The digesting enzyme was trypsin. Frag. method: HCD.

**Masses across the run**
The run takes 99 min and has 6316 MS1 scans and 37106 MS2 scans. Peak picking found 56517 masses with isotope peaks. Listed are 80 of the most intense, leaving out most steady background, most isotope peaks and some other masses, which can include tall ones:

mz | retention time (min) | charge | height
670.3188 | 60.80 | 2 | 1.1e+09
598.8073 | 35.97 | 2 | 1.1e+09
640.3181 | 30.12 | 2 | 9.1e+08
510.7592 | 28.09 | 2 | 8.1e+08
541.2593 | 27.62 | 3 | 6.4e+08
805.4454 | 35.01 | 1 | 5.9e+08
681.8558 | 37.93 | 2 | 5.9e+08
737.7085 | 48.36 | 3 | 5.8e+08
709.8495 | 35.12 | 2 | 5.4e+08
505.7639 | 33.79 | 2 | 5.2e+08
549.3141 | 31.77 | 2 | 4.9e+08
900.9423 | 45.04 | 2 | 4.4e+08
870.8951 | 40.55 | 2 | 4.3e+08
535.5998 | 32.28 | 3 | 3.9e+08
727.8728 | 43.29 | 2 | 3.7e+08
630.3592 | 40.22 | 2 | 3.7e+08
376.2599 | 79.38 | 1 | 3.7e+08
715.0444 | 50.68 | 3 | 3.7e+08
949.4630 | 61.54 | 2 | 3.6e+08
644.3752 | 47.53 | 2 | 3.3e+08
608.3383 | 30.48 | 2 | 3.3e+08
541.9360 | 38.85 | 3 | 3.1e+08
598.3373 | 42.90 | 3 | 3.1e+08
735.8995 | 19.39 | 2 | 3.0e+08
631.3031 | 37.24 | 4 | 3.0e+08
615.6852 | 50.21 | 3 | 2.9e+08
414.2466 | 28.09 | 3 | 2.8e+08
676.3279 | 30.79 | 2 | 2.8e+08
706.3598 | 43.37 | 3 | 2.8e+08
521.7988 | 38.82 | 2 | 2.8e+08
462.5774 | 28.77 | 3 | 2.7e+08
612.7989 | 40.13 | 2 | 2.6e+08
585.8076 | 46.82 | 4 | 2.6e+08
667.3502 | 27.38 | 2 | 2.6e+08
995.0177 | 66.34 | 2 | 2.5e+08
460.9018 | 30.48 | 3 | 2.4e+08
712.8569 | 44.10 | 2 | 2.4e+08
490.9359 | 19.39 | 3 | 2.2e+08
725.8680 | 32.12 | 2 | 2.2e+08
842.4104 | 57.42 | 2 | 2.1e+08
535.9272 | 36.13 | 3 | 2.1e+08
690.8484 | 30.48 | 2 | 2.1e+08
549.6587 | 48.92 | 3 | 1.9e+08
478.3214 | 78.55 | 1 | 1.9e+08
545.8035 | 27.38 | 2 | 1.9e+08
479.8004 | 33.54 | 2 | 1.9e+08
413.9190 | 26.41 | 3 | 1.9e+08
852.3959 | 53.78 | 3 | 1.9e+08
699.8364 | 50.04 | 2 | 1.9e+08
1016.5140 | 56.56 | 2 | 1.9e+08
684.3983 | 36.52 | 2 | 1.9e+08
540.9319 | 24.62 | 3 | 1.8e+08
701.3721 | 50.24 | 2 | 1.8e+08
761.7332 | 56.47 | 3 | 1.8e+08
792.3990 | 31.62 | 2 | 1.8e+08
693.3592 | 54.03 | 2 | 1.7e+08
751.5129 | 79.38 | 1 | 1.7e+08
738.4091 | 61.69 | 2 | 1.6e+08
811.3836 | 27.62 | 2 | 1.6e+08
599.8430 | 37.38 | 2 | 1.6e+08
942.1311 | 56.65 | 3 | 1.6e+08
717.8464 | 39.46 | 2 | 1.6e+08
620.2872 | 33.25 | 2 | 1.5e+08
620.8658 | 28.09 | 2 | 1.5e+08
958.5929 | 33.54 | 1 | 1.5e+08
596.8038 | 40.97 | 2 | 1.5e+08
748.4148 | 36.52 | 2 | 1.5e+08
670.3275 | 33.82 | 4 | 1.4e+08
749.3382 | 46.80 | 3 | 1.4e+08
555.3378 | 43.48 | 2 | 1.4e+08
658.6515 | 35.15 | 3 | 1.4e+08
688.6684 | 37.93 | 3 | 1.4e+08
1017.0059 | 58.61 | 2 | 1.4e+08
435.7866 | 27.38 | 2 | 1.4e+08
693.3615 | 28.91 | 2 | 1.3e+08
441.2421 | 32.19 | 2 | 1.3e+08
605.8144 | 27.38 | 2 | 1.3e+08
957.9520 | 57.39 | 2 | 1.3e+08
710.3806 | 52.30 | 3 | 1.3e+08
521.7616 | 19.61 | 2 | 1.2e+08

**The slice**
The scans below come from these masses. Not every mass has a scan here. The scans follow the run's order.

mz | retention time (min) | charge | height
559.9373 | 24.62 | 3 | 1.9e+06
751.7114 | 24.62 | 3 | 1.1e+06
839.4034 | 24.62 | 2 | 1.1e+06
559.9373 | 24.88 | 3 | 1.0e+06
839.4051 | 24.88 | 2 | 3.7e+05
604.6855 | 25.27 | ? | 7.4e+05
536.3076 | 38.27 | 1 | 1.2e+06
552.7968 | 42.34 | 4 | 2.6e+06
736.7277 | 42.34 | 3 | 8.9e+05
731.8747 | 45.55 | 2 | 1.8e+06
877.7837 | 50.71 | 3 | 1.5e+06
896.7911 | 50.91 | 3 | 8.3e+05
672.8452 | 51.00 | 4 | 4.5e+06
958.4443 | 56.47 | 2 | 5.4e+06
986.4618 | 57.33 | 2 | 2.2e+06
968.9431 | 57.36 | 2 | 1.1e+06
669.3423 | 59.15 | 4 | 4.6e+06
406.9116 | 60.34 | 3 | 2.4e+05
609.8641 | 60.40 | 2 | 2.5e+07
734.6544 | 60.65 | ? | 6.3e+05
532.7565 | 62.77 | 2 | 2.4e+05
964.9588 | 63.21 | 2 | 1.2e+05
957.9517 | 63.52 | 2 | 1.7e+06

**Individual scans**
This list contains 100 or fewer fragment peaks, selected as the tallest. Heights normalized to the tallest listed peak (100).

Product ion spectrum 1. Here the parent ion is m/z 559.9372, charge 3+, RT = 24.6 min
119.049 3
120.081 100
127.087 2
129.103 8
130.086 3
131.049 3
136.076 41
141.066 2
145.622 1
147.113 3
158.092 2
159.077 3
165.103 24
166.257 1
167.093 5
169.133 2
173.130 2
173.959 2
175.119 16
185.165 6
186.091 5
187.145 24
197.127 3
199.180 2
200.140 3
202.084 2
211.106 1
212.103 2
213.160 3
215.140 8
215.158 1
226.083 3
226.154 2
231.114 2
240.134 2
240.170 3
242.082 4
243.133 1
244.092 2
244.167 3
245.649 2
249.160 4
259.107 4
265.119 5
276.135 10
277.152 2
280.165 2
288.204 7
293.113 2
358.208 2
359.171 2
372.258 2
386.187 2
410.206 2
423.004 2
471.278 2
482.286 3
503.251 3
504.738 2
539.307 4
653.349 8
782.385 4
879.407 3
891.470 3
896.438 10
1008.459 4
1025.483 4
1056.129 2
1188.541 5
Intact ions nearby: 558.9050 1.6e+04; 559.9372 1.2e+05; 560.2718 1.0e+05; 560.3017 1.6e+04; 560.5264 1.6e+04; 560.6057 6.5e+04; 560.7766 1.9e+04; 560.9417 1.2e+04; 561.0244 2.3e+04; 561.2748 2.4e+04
Assignments: {"175.12": "y1", "288.20": "y2", "482.29": "y3", "539.31": "y4", "653.35": "y5", "896.44": "y7", "1025.48": "y8", "1188.54": "y9", "276.14": "b2", "158.09": "y1-NH3", "879.41": "y7-NH3", "1008.46": "y8-NH3", "259.11": "b2-NH3", "359.17": "b3-H2O", "187.15": "int(TL-CO)", "197.13": "int(TL-H2O)", "215.14": "int(TL)", "226.08": "int(EN-H2O)", "244.09": "int(EN)", "265.12": "int(YE-CO)", "293.11": "int(YE)", "120.08": "imm. F", "136.08": "imm. Y"}
Proposed sequence: FQTLYENENGH(cam)IR
Reliability: high, 90%

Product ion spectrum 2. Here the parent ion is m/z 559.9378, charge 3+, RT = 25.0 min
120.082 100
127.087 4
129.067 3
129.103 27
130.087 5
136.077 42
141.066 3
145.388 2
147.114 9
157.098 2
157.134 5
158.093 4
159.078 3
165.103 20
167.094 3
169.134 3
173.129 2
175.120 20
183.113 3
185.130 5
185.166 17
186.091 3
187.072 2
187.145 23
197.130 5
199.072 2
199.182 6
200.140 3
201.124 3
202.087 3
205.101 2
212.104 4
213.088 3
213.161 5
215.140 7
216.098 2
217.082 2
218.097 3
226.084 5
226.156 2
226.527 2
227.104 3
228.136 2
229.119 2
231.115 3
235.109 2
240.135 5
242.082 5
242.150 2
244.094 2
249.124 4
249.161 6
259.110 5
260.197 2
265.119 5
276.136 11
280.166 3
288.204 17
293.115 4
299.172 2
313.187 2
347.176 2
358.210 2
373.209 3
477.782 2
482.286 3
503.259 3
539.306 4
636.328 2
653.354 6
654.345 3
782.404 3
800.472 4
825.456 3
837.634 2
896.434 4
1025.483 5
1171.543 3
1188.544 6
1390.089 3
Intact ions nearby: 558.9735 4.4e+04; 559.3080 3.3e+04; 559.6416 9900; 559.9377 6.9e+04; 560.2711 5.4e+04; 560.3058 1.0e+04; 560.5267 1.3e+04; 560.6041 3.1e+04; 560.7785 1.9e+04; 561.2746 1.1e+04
The same precursor as scan 1 and at about the same time. Recurring here: that scan's y1, y2, y3, y4, y5, y7, y8 and y9.
Assignments: {"175.12": "y1", "288.20": "y2", "482.29": "y3", "539.31": "y4", "653.35": "y5", "896.43": "y7", "1025.48": "y8", "1188.54": "y9", "276.14": "b2", "158.09": "y1-NH3", "636.33": "y5-NH3", "259.11": "b2-NH3", "187.15": "int(TL-CO)", "197.13": "int(TL-H2O)", "215.14": "int(TL)", "216.10": "int(EN-CO)", "226.08": "int(EN-H2O)", "244.09": "int(EN)", "265.12": "int(YE-CO)", "293.12": "int(YE)", "120.08": "imm. F", "136.08": "imm. Y"}
Proposed sequence: FQTLYENENGH(cam)IR
Reliability: high, 90%

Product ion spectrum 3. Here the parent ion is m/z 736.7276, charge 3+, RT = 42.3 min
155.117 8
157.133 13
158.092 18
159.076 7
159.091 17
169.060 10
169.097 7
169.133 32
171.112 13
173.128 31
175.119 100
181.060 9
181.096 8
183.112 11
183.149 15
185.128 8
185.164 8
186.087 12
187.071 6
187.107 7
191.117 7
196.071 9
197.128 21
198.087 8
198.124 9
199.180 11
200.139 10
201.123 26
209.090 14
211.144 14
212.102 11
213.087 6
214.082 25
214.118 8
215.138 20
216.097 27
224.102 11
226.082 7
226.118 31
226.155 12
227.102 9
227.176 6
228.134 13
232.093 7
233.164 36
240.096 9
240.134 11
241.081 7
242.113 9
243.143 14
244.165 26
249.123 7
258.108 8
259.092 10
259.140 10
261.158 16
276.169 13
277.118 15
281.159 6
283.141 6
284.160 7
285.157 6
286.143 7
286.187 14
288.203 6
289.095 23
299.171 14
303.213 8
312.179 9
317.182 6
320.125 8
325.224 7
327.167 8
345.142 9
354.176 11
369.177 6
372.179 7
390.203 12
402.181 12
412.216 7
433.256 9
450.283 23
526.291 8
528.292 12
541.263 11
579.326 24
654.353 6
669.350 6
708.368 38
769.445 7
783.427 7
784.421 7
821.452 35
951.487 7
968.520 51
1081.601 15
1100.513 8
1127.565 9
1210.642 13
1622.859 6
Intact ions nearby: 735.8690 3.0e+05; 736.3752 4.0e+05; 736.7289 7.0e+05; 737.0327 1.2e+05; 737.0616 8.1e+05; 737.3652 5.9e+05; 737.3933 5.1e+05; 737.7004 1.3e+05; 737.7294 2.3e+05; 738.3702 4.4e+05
Assignments: {"175.12": "y1", "303.21": "y2", "450.28": "y3", "579.33": "y4", "708.37": "y5", "821.45": "y6", "968.52": "y7", "1081.60": "y8", "1210.64": "y9", "232.09": "b3", "1127.57": "b11", "158.09": "y1-NH3", "286.19": "y2-NH3", "433.26": "y3-NH3", "281.16": "y4-H2O 2+", "951.49": "y7-NH3", "214.08": "b3-H2O", "327.17": "b4-H2O", "285.16": "b6-H2O 2+", "284.16": "int(PVS)", "325.22": "int(KPV)", "345.14": "int(SQE)", "372.18": "int(IEE)", "390.20": "int(EIF)", "412.22": "int(PVSQ)", "541.26": "int(PVSQE)"}
Proposed sequence: GSSLNKPVSQEIFIEEFKR
Reliability: very high, 99%

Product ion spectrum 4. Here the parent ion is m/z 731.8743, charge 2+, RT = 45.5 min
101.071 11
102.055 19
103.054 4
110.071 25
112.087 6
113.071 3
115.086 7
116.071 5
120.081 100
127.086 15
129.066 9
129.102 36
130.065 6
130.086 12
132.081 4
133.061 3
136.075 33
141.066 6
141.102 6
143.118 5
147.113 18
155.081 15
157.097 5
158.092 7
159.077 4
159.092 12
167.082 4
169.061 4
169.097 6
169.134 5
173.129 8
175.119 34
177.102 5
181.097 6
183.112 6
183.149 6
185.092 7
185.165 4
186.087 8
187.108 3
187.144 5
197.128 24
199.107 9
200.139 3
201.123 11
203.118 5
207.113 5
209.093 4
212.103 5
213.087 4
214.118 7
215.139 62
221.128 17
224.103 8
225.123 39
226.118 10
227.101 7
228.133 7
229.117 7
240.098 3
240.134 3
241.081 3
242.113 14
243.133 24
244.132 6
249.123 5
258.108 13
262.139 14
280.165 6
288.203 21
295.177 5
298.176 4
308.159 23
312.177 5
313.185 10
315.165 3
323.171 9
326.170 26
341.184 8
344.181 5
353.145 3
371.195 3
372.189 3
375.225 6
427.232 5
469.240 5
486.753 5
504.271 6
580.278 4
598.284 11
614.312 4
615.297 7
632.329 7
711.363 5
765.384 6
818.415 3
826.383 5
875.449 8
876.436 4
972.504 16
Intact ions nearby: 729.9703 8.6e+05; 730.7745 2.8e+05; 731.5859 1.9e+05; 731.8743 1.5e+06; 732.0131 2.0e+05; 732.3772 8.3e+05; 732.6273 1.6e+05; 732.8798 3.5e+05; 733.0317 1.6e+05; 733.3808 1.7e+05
Assignments: {"147.11": "y1", "262.14": "y2", "375.23": "y3", "504.27": "y4", "632.33": "y5", "818.42": "y7", "875.45": "y8", "972.50": "y9", "486.75": "y9 2+", "243.13": "b2", "344.18": "b3", "129.10": "y1-H2O", "130.09": "y1-NH3", "244.13": "y2-H2O", "614.31": "y5-H2O", "615.30": "y5-NH3", "225.12": "b2-H2O", "326.17": "b3-H2O", "102.06": "a1", "215.14": "a2", "224.10": "int(PGS-H2O)", "242.11": "int(PGS)", "315.17": "int(SVQ)", "341.18": "int(PGSV)", "371.20": "int(QEI)", "372.19": "int(GSVQ)", "469.24": "int(PGSVQ)", "598.28": "int(PGSVQE)", "101.07": "imm. Q", "120.08": "imm. F"}
Proposed sequence: ELTFPGSVQEIDK
Reliability: very high, 99%

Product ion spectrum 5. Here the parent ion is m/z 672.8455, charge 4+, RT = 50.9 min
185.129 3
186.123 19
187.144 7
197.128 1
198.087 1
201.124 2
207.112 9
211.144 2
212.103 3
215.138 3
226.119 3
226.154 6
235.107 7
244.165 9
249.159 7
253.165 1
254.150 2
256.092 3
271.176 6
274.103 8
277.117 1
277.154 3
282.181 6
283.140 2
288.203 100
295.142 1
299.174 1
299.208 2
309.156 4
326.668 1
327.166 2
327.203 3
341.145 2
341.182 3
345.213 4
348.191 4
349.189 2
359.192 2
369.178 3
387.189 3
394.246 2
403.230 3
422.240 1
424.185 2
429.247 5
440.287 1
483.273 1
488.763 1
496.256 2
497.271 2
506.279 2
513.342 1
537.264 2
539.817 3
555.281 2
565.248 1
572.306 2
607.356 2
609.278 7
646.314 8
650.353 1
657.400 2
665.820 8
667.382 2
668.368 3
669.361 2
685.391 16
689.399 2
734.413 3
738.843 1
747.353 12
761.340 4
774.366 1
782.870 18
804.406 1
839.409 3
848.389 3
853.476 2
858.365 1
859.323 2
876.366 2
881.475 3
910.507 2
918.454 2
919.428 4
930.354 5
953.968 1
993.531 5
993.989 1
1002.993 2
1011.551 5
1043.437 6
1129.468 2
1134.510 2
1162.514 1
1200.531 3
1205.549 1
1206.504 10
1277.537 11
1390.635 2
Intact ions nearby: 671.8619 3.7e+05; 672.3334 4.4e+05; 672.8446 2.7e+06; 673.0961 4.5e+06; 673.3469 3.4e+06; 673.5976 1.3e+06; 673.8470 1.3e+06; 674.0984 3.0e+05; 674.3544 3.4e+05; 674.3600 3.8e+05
Assignments: {"288.20": "y2", "403.23": "y3", "646.31": "y5", "761.34": "y6", "876.37": "y7", "609.28": "y10 2+", "665.82": "y11 2+", "747.35": "y12 2+", "782.87": "y13 2+", "839.41": "y14 2+", "918.45": "y16 2+", "953.97": "y17 2+", "274.10": "b3", "387.19": "b4", "572.31": "b5", "685.39": "b6", "853.48": "b8", "910.51": "b9", "1011.55": "b10", "506.28": "b10 2+", "271.18": "y2-NH3", "858.37": "y7-H2O", "565.25": "y9-NH3 2+", "1200.53": "y10-NH3", "738.84": "y12-NH3 2+", "774.37": "y13-NH3 2+", "993.99": "y18-NH3 2+", "256.09": "b3-H2O", "369.18": "b4-H2O", "555.28": "b5-NH3", "667.38": "b6-H2O", "668.37": "b6-NH3", "993.53": "b10-H2O", "497.27": "b10-H2O 2+", "359.19": "a4", "185.13": "int(IA)", "187.14": "int(TI-CO)", "197.13": "int(TI-H2O)", "207.11": "int(AY-CO)", "211.14": "int(LP)", "215.14": "int(TI)", "226.12": "int(PAG)", "235.11": "int(AY)", "249.16": "int(YL-CO)", "277.15": "int(YL)", "282.18": "int(LPA)", "299.17": "int(LAN)", "299.21": "int(IK(cam))", "327.17": "int(PAGT)", "348.19": "int(IAY)", "513.34": "int(TIK(cam)L)"}
Proposed sequence: GDTIK(cam)LPAGTIAYLANRDDNEDLR
Reliability: high, 90%

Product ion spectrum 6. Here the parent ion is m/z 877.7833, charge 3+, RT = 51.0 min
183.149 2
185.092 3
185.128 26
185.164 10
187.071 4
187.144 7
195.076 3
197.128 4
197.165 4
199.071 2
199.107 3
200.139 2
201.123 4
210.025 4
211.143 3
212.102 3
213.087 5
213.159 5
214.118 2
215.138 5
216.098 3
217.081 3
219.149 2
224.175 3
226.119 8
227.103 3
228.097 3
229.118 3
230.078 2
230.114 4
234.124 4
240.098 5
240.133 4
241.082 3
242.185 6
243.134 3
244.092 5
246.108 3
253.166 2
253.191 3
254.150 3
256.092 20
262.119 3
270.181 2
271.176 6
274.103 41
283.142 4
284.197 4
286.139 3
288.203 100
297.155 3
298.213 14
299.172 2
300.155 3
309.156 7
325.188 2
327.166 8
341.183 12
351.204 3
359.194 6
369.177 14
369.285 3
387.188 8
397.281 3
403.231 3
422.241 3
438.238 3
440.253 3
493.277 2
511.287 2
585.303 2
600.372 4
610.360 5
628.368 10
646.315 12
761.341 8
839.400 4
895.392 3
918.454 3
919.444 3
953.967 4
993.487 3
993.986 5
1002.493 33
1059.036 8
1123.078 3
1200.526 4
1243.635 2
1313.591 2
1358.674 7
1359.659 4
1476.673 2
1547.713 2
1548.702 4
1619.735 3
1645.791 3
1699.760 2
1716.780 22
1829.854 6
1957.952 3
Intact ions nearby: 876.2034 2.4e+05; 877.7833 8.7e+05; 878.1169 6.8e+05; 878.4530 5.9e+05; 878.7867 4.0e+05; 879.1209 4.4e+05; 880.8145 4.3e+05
Compared with scan 5, this peptide measures about 57.02 Da lighter. Shared peaks include scan 5's b3, b4, y2, y3, y5, y6, y16 2+ and y17 2+. Shifted by that mass: that scan's b6 to 628.37.
Assignments: {"288.20": "y2", "403.23": "y3", "646.32": "y5", "761.34": "y6", "918.45": "y16 2+", "953.97": "y17 2+", "1002.49": "y18 2+", "1059.04": "y19 2+", "1123.08": "y20 2+", "274.10": "b3", "387.19": "b4", "628.37": "b6", "271.18": "y2-NH3", "1200.53": "y10-NH3", "1476.67": "y12-NH3", "1547.71": "y13-NH3", "993.49": "y18-H2O 2+", "993.99": "y18-NH3 2+", "256.09": "b3-H2O", "369.18": "b4-H2O", "610.36": "b6-H2O", "246.11": "a3", "359.19": "a4", "600.37": "a6", "183.15": "int(LP-CO)", "185.13": "int(IA)", "187.14": "int(TI-CO)", "197.13": "int(TI-H2O)", "199.07": "int(DT-H2O)", "201.12": "int(DL-CO)", "211.14": "int(LP)", "212.10": "int(AGT-H2O)", "215.14": "int(TI)", "216.10": "int(NE-CO)", "217.08": "int(DT)", "226.12": "int(PAG)", "229.12": "int(DL)", "230.08": "int(DN)", "230.11": "int(AGT)", "242.19": "int(IK)", "244.09": "int(NE)", "299.17": "int(LAN)", "327.17": "int(PAGT)", "440.25": "int(PAGTI)", "511.29": "int(PAGTIA)"}
Proposed sequence: GDTIKLPAGTIAYLANRDDNEDLR
Reliability: high, 90%

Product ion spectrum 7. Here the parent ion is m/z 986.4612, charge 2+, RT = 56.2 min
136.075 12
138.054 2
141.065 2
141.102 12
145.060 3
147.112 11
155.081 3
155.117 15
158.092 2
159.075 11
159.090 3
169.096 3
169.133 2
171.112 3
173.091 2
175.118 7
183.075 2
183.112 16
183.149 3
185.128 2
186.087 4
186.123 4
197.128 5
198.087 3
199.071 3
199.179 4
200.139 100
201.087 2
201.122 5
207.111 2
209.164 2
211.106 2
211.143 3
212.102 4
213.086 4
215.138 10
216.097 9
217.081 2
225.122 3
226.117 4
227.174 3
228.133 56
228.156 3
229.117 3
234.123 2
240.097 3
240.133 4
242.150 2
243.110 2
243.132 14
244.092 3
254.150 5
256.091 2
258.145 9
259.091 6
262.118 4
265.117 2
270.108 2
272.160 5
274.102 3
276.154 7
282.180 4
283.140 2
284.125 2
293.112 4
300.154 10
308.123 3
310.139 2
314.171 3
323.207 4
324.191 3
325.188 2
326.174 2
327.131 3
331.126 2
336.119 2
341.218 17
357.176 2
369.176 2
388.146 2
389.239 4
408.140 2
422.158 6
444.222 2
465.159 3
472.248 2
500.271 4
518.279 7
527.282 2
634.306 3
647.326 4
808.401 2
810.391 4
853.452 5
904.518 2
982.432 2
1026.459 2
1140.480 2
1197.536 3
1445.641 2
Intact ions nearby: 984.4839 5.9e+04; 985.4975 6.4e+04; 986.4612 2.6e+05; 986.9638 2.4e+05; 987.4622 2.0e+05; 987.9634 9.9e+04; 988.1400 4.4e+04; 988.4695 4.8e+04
Assignments: {"147.11": "y1", "276.15": "y2", "389.24": "y3", "518.28": "y4", "647.33": "y5", "810.39": "y6", "1026.46": "y8", "1445.64": "y12", "228.13": "b2", "341.22": "b3", "527.28": "b4", "258.15": "y2-H2O", "500.27": "y4-H2O", "211.11": "b2-NH3", "323.21": "b3-H2O", "324.19": "b3-NH3", "200.14": "a2", "141.07": "int(AS-H2O)", "159.08": "int(AS)", "198.09": "int(NT-H2O)", "199.07": "int(TD-H2O)", "199.18": "int(IL-CO)", "215.14": "int(EI-CO)", "216.10": "int(NT)", "217.08": "int(TD)", "225.12": "int(EI-H2O)", "227.17": "int(IL)", "234.12": "int(FN-CO)", "243.13": "int(EI)", "259.09": "int(EE)", "262.12": "int(FN)", "265.12": "int(YE-CO)", "272.16": "int(LE(cam)-CO)", "293.11": "int(YE)", "300.15": "int(LE(cam))", "331.13": "int(NTD)", "408.14": "int(DYE)", "422.16": "int(YEE)", "136.08": "imm. Y"}
Proposed sequence: NILE(cam)ASFNTDYEEIEK
Reliability: moderate, 75%

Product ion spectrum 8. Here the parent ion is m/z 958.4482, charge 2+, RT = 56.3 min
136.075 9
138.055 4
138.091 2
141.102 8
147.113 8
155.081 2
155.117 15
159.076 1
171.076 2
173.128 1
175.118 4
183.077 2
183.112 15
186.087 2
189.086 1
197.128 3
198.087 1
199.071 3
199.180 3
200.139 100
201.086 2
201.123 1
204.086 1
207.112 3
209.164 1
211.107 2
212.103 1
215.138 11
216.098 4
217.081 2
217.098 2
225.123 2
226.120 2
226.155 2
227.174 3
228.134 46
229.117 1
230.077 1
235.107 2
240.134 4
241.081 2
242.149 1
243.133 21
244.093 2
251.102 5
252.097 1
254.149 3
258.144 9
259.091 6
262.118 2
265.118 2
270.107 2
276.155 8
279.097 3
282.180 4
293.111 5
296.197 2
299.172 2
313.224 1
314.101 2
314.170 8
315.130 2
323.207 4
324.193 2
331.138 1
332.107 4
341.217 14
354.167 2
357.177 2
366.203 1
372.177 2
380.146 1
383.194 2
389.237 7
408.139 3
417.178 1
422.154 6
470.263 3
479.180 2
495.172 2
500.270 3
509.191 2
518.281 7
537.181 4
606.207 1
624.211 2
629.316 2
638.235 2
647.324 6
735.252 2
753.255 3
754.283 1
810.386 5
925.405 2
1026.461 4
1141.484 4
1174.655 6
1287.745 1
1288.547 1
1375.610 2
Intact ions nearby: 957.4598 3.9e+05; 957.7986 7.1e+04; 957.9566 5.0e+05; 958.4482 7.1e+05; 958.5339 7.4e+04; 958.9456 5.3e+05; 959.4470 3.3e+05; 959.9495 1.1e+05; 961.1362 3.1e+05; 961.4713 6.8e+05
Assignments: {"147.11": "y1", "276.16": "y2", "389.24": "y3", "518.28": "y4", "647.32": "y5", "810.39": "y6", "925.41": "y7", "1026.46": "y8", "1141.48": "y9", "1288.55": "y10", "228.13": "b2", "341.22": "b3", "470.26": "b4", "258.14": "y2-H2O", "500.27": "y4-H2O", "629.32": "y5-H2O", "211.11": "b2-NH3", "323.21": "b3-H2O", "324.19": "b3-NH3", "200.14": "a2", "313.22": "a3", "159.08": "int(AS)", "183.08": "int(EA-H2O)", "189.09": "int(N(deam)T-CO)", "199.07": "int(N(deam)T-H2O)", "199.18": "int(IL-CO)", "201.09": "int(EA)", "207.11": "int(SF-CO)", "215.14": "int(LE-CO)", "217.08": "int(N(deam)T)", "217.10": "int(SF-H2O)", "225.12": "int(LE-H2O)", "227.17": "int(IL)", "235.11": "int(SF)", "241.08": "int(EE-H2O)", "243.13": "int(LE)", "251.10": "int(DY-CO)", "259.09": "int(EE)", "265.12": "int(YE-CO)", "279.10": "int(DY)", "293.11": "int(YE)", "314.17": "int(LEA)", "332.11": "int(N(deam)TD)", "354.17": "int(EEI-H2O)", "372.18": "int(EEI)", "380.15": "int(TDY)", "408.14": "int(DYE)", "422.15": "int(YEE)", "479.18": "int(FN(deam)TD)", "495.17": "int(N(deam)TDY)", "509.19": "int(TDYE)", "537.18": "int(DYEE)", "136.08": "imm. Y"}
Proposed sequence: NILEASFN(deam)TDYEEIEK
Reliability: very high, 98%

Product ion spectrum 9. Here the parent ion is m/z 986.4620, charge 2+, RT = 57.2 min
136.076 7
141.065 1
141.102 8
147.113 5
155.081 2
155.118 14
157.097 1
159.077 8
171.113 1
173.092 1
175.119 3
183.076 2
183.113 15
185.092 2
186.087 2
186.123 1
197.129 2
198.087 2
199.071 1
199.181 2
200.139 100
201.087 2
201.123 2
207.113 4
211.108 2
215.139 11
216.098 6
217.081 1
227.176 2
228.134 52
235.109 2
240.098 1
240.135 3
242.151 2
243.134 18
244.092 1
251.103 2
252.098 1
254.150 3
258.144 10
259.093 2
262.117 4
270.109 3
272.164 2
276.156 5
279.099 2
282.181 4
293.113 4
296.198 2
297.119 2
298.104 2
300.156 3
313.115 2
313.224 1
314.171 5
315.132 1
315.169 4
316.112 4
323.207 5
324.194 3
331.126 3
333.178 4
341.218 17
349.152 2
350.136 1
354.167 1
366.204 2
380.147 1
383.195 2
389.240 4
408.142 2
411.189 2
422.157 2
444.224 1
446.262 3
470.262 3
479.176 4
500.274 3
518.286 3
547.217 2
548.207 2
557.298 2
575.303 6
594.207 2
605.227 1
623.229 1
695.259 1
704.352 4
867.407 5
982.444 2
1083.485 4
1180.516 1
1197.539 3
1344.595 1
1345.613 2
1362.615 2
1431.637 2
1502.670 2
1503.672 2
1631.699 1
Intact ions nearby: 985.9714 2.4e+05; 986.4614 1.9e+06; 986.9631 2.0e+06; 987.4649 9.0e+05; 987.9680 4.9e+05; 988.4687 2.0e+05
Assignments: {"147.11": "y1", "276.16": "y2", "389.24": "y3", "575.30": "y4", "704.35": "y5", "867.41": "y6", "982.44": "y7", "1083.49": "y8", "1197.54": "y9", "1344.60": "y10", "1431.64": "y11", "1502.67": "y12", "1631.70": "y13", "228.13": "b2", "341.22": "b3", "470.26": "b4", "258.14": "y2-H2O", "557.30": "y4-H2O", "211.11": "b2-NH3", "323.21": "b3-H2O", "324.19": "b3-NH3", "200.14": "a2", "313.22": "a3", "141.07": "int(AS-H2O)", "159.08": "int(AS)", "173.09": "int(EA-CO)", "183.08": "int(EA-H2O)", "198.09": "int(NT-H2O)", "199.07": "int(TD-H2O)", "199.18": "int(IL-CO)", "201.09": "int(EA)", "207.11": "int(SF-CO)", "215.14": "int(LE-CO)", "216.10": "int(NT)", "217.08": "int(TD)", "227.18": "int(IL)", "235.11": "int(SF)", "243.13": "int(LE)", "251.10": "int(DY-CO)", "262.12": "int(FN)", "279.10": "int(DY)", "293.11": "int(YE)", "298.10": "int(EE(cam)-H2O)", "300.16": "int(E(cam)I)", "313.12": "int(NTD-H2O)", "314.17": "int(LEA)", "316.11": "int(EE(cam))", "331.13": "int(NTD)", "349.15": "int(SFN)", "380.15": "int(TDY)", "408.14": "int(DYE)", "479.18": "int(YEE(cam))", "594.21": "int(DYEE(cam))", "136.08": "imm. Y", "1503.67": "y12 M+1"}
Proposed sequence: NILEASFNTDYEE(cam)IEK
Reliability: low, 50%
Runners-up: NILEASFNTDYEEIE(cam)K [very low, 10%]; NILEASFNTDYE(cam)EIEK [very low, 10%]

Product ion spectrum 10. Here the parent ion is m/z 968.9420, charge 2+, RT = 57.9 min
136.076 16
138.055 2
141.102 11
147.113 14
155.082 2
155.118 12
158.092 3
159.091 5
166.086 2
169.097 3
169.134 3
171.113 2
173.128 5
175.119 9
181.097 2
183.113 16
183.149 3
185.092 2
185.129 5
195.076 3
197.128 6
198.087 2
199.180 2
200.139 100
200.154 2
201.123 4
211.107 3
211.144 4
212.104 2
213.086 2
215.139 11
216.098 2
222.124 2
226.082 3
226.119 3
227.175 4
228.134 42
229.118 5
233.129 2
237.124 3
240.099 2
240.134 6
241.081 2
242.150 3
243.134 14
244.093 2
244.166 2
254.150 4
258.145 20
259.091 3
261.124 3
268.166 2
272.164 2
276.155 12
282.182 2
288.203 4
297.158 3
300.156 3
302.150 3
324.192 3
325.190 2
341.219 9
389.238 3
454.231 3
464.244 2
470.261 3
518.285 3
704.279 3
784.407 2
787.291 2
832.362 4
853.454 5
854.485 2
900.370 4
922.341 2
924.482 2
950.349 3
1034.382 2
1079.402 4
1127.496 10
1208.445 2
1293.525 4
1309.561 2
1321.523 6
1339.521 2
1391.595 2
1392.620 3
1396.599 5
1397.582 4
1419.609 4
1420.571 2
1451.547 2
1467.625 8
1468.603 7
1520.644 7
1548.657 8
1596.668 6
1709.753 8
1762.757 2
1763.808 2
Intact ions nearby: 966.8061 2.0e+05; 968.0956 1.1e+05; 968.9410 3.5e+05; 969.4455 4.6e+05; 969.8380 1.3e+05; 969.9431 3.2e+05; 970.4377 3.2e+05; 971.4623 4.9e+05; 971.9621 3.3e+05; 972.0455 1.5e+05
Against scan 8, this peptide measures about 20.99 Da heavier. Shared peaks include scan 8's b2, b3, b4, y1, y2, y3 and y4. Shifted by that mass: scan 8's y10 to 1309.56.
Assignments: {"147.11": "y1", "276.16": "y2", "389.24": "y3", "518.29": "y4", "832.36": "y6", "1309.56": "y10", "1396.60": "y11", "1467.63": "y12", "1596.67": "y13", "1709.75": "y14", "228.13": "b2", "341.22": "b3", "470.26": "b4", "1419.61": "b12", "1548.66": "b13", "258.15": "y2-H2O", "211.11": "b2-NH3", "324.19": "b3-NH3", "200.14": "a2", "1520.64": "a13", "198.09": "int(NT-H2O)", "199.18": "int(IL-CO)", "215.14": "int(LE-CO)", "216.10": "int(NT)", "227.18": "int(IL)", "243.13": "int(LE)", "136.08": "imm. Y"}
Proposed sequence: NILEASFNTDYEEIEK plus a sodium ion in place of a proton (+21.982 Da), site not determined
Reliability: high, 90%

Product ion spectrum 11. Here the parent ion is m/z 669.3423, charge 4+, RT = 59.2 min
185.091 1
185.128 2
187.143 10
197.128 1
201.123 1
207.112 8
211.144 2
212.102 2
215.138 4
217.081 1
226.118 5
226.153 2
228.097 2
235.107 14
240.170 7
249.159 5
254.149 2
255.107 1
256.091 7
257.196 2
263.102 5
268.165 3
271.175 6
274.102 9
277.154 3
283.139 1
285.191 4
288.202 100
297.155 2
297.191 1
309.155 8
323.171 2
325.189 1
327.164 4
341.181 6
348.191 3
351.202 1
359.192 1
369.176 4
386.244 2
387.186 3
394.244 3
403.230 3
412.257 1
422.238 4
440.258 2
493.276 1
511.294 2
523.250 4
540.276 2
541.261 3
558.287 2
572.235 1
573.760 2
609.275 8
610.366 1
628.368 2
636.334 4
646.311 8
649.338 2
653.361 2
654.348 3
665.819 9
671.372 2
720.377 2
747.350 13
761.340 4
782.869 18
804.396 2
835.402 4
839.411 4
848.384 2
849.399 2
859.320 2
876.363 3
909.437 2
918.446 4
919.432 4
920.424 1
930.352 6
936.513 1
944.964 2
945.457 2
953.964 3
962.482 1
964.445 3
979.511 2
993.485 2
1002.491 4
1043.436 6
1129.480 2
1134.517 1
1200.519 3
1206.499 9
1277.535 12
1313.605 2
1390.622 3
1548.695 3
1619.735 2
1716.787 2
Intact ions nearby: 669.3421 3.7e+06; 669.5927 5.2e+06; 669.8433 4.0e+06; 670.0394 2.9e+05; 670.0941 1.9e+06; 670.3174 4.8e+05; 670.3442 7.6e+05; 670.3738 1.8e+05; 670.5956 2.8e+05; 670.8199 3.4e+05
Assignments: no ion series assigned
Proposed sequence: no confident match

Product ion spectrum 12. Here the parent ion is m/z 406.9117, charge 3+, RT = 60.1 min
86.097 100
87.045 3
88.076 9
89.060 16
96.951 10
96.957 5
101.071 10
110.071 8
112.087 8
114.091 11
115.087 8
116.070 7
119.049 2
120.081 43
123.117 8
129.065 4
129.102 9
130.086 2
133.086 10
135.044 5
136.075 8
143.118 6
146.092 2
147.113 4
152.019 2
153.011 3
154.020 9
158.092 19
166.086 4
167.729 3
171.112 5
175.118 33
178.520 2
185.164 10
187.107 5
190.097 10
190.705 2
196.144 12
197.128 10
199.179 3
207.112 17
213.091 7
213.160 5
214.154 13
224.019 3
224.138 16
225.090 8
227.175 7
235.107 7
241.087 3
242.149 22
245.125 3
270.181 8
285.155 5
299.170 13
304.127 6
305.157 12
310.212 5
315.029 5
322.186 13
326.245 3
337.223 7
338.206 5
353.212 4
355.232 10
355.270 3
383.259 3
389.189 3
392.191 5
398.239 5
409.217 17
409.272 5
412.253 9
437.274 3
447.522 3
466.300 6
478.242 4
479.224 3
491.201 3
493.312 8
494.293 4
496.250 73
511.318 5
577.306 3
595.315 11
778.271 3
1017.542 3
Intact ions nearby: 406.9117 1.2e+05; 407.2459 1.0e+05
Assignments: {"175.12": "y1", "322.19": "y2", "409.22": "y3", "496.25": "y4", "595.32": "y5", "242.15": "b2", "355.23": "b3", "511.32": "b5", "158.09": "y1-NH3", "305.16": "y2-NH3", "392.19": "y3-NH3", "478.24": "y4-H2O", "479.22": "y4-NH3", "577.31": "y5-H2O", "224.14": "b2-H2O", "337.22": "b3-H2O", "338.21": "b3-NH3", "437.27": "b4-NH3", "493.31": "b5-H2O", "494.29": "b5-NH3", "101.07": "a1", "214.15": "a2", "143.12": "int(GL-CO)", "171.11": "int(GL)", "185.16": "int(LV-CO)", "187.11": "int(VS)", "199.18": "int(LL-CO)", "207.11": "int(SF-CO)", "213.16": "int(LV)", "227.18": "int(LL)", "235.11": "int(SF)", "270.18": "int(LVG)", "326.25": "int(LLV)", "86.10": "imm. L/I", "112.09": "imm. R-NH3", "120.08": "imm. F"}
Proposed sequence: QLLVGLVSSFR
Reliability: very high, 99%

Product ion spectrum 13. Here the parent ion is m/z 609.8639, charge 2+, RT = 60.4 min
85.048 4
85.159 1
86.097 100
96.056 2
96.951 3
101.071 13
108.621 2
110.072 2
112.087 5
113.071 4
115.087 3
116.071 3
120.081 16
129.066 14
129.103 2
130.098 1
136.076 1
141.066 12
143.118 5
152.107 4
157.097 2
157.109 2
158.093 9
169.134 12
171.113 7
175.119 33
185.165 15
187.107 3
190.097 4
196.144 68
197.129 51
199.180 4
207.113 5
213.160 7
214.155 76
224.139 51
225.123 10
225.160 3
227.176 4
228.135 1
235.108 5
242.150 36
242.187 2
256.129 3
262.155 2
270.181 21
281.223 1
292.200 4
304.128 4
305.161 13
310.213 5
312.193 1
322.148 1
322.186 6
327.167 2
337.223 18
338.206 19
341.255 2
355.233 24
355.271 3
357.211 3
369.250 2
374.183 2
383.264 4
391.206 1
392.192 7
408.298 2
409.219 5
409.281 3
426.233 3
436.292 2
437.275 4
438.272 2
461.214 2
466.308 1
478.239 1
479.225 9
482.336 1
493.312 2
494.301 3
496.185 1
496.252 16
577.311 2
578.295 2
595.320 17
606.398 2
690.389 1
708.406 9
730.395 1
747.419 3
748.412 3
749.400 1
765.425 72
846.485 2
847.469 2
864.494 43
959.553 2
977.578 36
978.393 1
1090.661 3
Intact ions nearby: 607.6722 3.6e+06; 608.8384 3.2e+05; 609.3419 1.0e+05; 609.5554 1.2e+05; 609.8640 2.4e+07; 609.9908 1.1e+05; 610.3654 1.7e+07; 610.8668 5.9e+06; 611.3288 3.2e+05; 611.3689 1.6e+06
The same neutral mass as scan 12, at another charge and at about the same time. The peaks in common include that scan's b2, b3, y1, y2, y3, y4 and y5.
Assignments: {"175.12": "y1", "322.19": "y2", "409.22": "y3", "496.25": "y4", "595.32": "y5", "708.41": "y6", "765.43": "y7", "864.49": "y8", "977.58": "y9", "1090.66": "y10", "242.15": "b2", "355.23": "b3", "157.11": "y1-H2O", "158.09": "y1-NH3", "305.16": "y2-NH3", "391.21": "y3-H2O", "392.19": "y3-NH3", "478.24": "y4-H2O", "479.23": "y4-NH3", "577.31": "y5-H2O", "578.30": "y5-NH3", "690.39": "y6-H2O", "747.42": "y7-H2O", "846.49": "y8-H2O", "847.47": "y8-NH3", "224.14": "b2-H2O", "225.12": "b2-NH3", "337.22": "b3-H2O", "338.21": "b3-NH3", "436.29": "b4-H2O", "437.28": "b4-NH3", "493.31": "b5-H2O", "494.30": "b5-NH3", "606.40": "b6-H2O", "101.07": "a1", "214.16": "a2", "129.10": "int(VG-CO)", "143.12": "int(GL-CO)", "157.10": "int(VG)", "171.11": "int(GL)", "185.17": "int(LV-CO)", "187.11": "int(VS)", "199.18": "int(LL-CO)", "207.11": "int(SF-CO)", "213.16": "int(LV)", "227.18": "int(LL)", "235.11": "int(SF)", "270.18": "int(LVG)", "357.21": "int(GLVS)", "369.25": "int(VGLV)", "383.26": "int(LLVG)", "86.10": "imm. L/I", "112.09": "imm. R-NH3", "120.08": "imm. F"}
Proposed sequence: QLLVGLVSSFR
Reliability: very high, 99%

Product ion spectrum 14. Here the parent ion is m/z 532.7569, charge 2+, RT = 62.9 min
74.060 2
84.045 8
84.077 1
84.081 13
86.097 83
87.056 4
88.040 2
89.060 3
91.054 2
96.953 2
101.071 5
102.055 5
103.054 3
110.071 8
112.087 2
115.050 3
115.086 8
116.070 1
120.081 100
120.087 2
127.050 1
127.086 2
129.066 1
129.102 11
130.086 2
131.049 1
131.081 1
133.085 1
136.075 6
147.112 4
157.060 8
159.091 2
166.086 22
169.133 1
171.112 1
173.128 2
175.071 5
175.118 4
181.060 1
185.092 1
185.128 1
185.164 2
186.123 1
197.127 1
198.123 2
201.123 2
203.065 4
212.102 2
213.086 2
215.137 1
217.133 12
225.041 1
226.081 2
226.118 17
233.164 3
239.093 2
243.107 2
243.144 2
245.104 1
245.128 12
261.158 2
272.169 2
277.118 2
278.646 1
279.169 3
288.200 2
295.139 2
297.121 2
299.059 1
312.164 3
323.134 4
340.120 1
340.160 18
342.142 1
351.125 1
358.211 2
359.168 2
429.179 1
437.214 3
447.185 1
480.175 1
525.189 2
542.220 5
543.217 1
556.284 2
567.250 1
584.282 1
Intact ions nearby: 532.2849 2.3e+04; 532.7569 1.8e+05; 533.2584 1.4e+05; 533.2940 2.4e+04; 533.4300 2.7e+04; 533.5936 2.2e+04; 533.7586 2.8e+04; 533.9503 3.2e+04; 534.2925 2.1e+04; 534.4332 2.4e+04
Assignments: {"166.09": "y1", "279.17": "y2", "203.07": "b2", "542.22": "b5", "261.16": "y2-H2O", "525.19": "b5-NH3", "175.07": "a2", "185.09": "int(DP-CO)", "198.12": "int(PQ-CO)", "212.10": "int(NP)", "213.09": "int(DP)", "217.13": "int(PF-CO)", "226.12": "int(PQ)", "243.11": "int(QN)", "245.13": "int(PF)", "340.16": "int(PQN)", "358.21": "int(PFI)", "437.21": "int(PQNP)", "584.28": "int(PQNPF)", "84.05": "imm. Q-NH3", "86.10": "imm. L/I", "87.06": "imm. N", "88.04": "imm. D", "101.07": "imm. Q", "120.08": "imm. F"}
Proposed sequence: SDPQNPFIF
Reliability: very low, 25%

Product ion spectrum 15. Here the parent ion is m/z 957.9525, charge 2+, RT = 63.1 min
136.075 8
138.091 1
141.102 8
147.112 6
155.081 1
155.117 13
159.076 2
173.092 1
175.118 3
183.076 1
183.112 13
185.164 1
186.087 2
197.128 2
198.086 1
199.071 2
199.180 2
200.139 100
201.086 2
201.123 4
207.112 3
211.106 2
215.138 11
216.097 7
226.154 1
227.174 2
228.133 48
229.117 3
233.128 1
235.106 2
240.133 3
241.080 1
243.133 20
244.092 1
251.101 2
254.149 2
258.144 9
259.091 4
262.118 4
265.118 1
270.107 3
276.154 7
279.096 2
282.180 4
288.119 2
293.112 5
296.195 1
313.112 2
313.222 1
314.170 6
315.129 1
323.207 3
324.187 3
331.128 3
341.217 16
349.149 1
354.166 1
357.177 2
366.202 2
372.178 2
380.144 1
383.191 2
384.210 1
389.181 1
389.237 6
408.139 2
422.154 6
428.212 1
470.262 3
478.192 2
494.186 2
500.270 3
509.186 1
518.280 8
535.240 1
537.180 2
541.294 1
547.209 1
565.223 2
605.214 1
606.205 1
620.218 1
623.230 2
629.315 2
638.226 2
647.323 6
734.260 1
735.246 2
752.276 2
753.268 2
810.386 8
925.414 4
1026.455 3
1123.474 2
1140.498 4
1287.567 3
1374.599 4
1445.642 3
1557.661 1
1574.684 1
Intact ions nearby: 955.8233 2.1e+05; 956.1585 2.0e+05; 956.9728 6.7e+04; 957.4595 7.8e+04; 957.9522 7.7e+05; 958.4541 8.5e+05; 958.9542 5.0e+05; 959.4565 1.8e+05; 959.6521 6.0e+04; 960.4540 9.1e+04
Compared with scan 8, the neutral mass is about 0.99 Da lighter. The peaks in common include scan 8's y1, y2, y3, y4, y5, y6, y7 and y8. Moved by the same mass: that scan's y9 to 1140.50, y10 to 1287.57.
Assignments: {"147.11": "y1", "276.15": "y2", "389.24": "y3", "518.28": "y4", "647.32": "y5", "810.39": "y6", "925.41": "y7", "1026.46": "y8", "1140.50": "y9", "1287.57": "y10", "1374.60": "y11", "1445.64": "y12", "1574.68": "y13", "228.13": "b2", "341.22": "b3", "470.26": "b4", "541.29": "b5", "258.14": "y2-H2O", "500.27": "y4-H2O", "629.32": "y5-H2O", "1123.47": "y9-NH3", "1557.66": "y13-NH3", "211.11": "b2-NH3", "323.21": "b3-H2O", "324.19": "b3-NH3", "200.14": "a2", "313.22": "a3", "159.08": "int(AS)", "173.09": "int(EA-CO)", "183.08": "int(EA-H2O)", "198.09": "int(NT-H2O)", "199.18": "int(IL-CO)", "201.09": "int(EA)", "207.11": "int(SF-CO)", "215.14": "int(LE-CO)", "216.10": "int(NT)", "227.17": "int(IL)", "235.11": "int(SF)", "241.08": "int(EE-H2O)", "243.13": "int(LE)", "251.10": "int(DY-CO)", "259.09": "int(EE)", "262.12": "int(FN)", "265.12": "int(YE-CO)", "270.11": "int(EAS-H2O)", "279.10": "int(DY)", "288.12": "int(EAS)", "293.11": "int(YE)", "314.17": "int(LEA)", "349.15": "int(SFN)", "354.17": "int(EEI-H2O)", "372.18": "int(EEI)", "380.14": "int(TDY)", "408.14": "int(DYE)", "422.15": "int(YEE)", "478.19": "int(FNTD)", "494.19": "int(NTDY)", "509.19": "int(TDYE)", "535.24": "int(YEEI)", "537.18": "int(DYEE)", "136.08": "imm. Y"}
Proposed sequence: NILEASFNTDYEEIEK
Reliability: very high, 99%

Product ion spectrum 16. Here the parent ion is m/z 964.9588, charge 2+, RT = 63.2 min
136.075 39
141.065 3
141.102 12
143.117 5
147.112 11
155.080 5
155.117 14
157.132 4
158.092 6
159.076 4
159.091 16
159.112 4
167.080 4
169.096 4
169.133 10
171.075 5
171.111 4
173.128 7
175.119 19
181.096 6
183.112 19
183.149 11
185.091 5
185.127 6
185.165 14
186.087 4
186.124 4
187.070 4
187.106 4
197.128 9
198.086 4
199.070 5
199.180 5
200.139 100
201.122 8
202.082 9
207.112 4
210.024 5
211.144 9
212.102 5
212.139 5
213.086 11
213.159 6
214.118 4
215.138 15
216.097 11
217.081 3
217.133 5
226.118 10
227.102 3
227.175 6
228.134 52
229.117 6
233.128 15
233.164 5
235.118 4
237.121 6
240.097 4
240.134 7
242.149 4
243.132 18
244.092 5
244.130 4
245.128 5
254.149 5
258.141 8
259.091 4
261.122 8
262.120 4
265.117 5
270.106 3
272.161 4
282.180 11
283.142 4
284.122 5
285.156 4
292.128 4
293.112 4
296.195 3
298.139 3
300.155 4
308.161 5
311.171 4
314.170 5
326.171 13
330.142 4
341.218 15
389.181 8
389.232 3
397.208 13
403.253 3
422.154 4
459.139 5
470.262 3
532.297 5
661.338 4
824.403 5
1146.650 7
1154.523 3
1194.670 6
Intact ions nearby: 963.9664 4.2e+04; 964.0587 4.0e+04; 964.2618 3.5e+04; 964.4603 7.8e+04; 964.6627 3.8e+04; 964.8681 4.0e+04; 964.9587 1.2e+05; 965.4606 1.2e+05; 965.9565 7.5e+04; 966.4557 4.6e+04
Against scan 15, the neutral mass is about 14.01 Da heavier. Recurring here: scan 15's b2, b3, b4 and y1. Shifted by that mass: that scan's y3 to 403.25, y4 to 532.30, y5 to 661.34, y6 to 824.40, y9 to 1154.52.
Assignments: {"147.11": "y1", "403.25": "y3", "532.30": "y4", "661.34": "y5", "824.40": "y6", "1154.52": "y9", "228.13": "b2", "341.22": "b3", "470.26": "b4", "272.16": "y2-H2O", "200.14": "a2", "314.17": "int(LEA)", "422.15": "int(YEE)", "136.08": "imm. Y"}
Proposed sequence: NILEASFNTDYEEIE(me)K
Reliability: moderate, 75%
Runners-up: NILEASFNTDYEE(me)IEK [very low, 15%]

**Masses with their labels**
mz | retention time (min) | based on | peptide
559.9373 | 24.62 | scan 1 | FQTLYENENGH(cam)IR
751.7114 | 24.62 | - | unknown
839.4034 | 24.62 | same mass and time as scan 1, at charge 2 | FQTLYENENGH(cam)IR
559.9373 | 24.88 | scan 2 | FQTLYENENGH(cam)IR
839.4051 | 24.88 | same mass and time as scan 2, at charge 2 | FQTLYENENGH(cam)IR
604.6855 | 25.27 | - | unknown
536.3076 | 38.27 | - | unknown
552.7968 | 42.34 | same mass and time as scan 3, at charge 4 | GSSLNKPVSQEIFIEEFKR
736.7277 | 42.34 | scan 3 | GSSLNKPVSQEIFIEEFKR
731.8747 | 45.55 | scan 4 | ELTFPGSVQEIDK
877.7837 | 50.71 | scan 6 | GDTIKLPAGTIAYLANRDDNEDLR
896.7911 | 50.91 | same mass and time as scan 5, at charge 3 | GDTIK(cam)LPAGTIAYLANRDDNEDLR
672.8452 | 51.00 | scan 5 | GDTIK(cam)LPAGTIAYLANRDDNEDLR
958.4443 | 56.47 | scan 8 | NILEASFN(deam)TDYEEIEK
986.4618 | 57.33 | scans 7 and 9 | NILE(cam)ASFNTDYEEIEK (uncertain)
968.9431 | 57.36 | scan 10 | NILEASFNTDYEEIEK with a sodium ion in place of a proton (+21.982 Da) (unlocalised)
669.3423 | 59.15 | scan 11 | unknown
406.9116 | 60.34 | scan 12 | QLLVGLVSSFR
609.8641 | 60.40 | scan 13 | QLLVGLVSSFR
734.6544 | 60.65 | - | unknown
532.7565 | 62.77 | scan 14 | SDPQNPFIF (only a guess)
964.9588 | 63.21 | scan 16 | NILEASFNTDYEEIE(me)K (site uncertain)
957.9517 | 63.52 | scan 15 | NILEASFNTDYEEIEK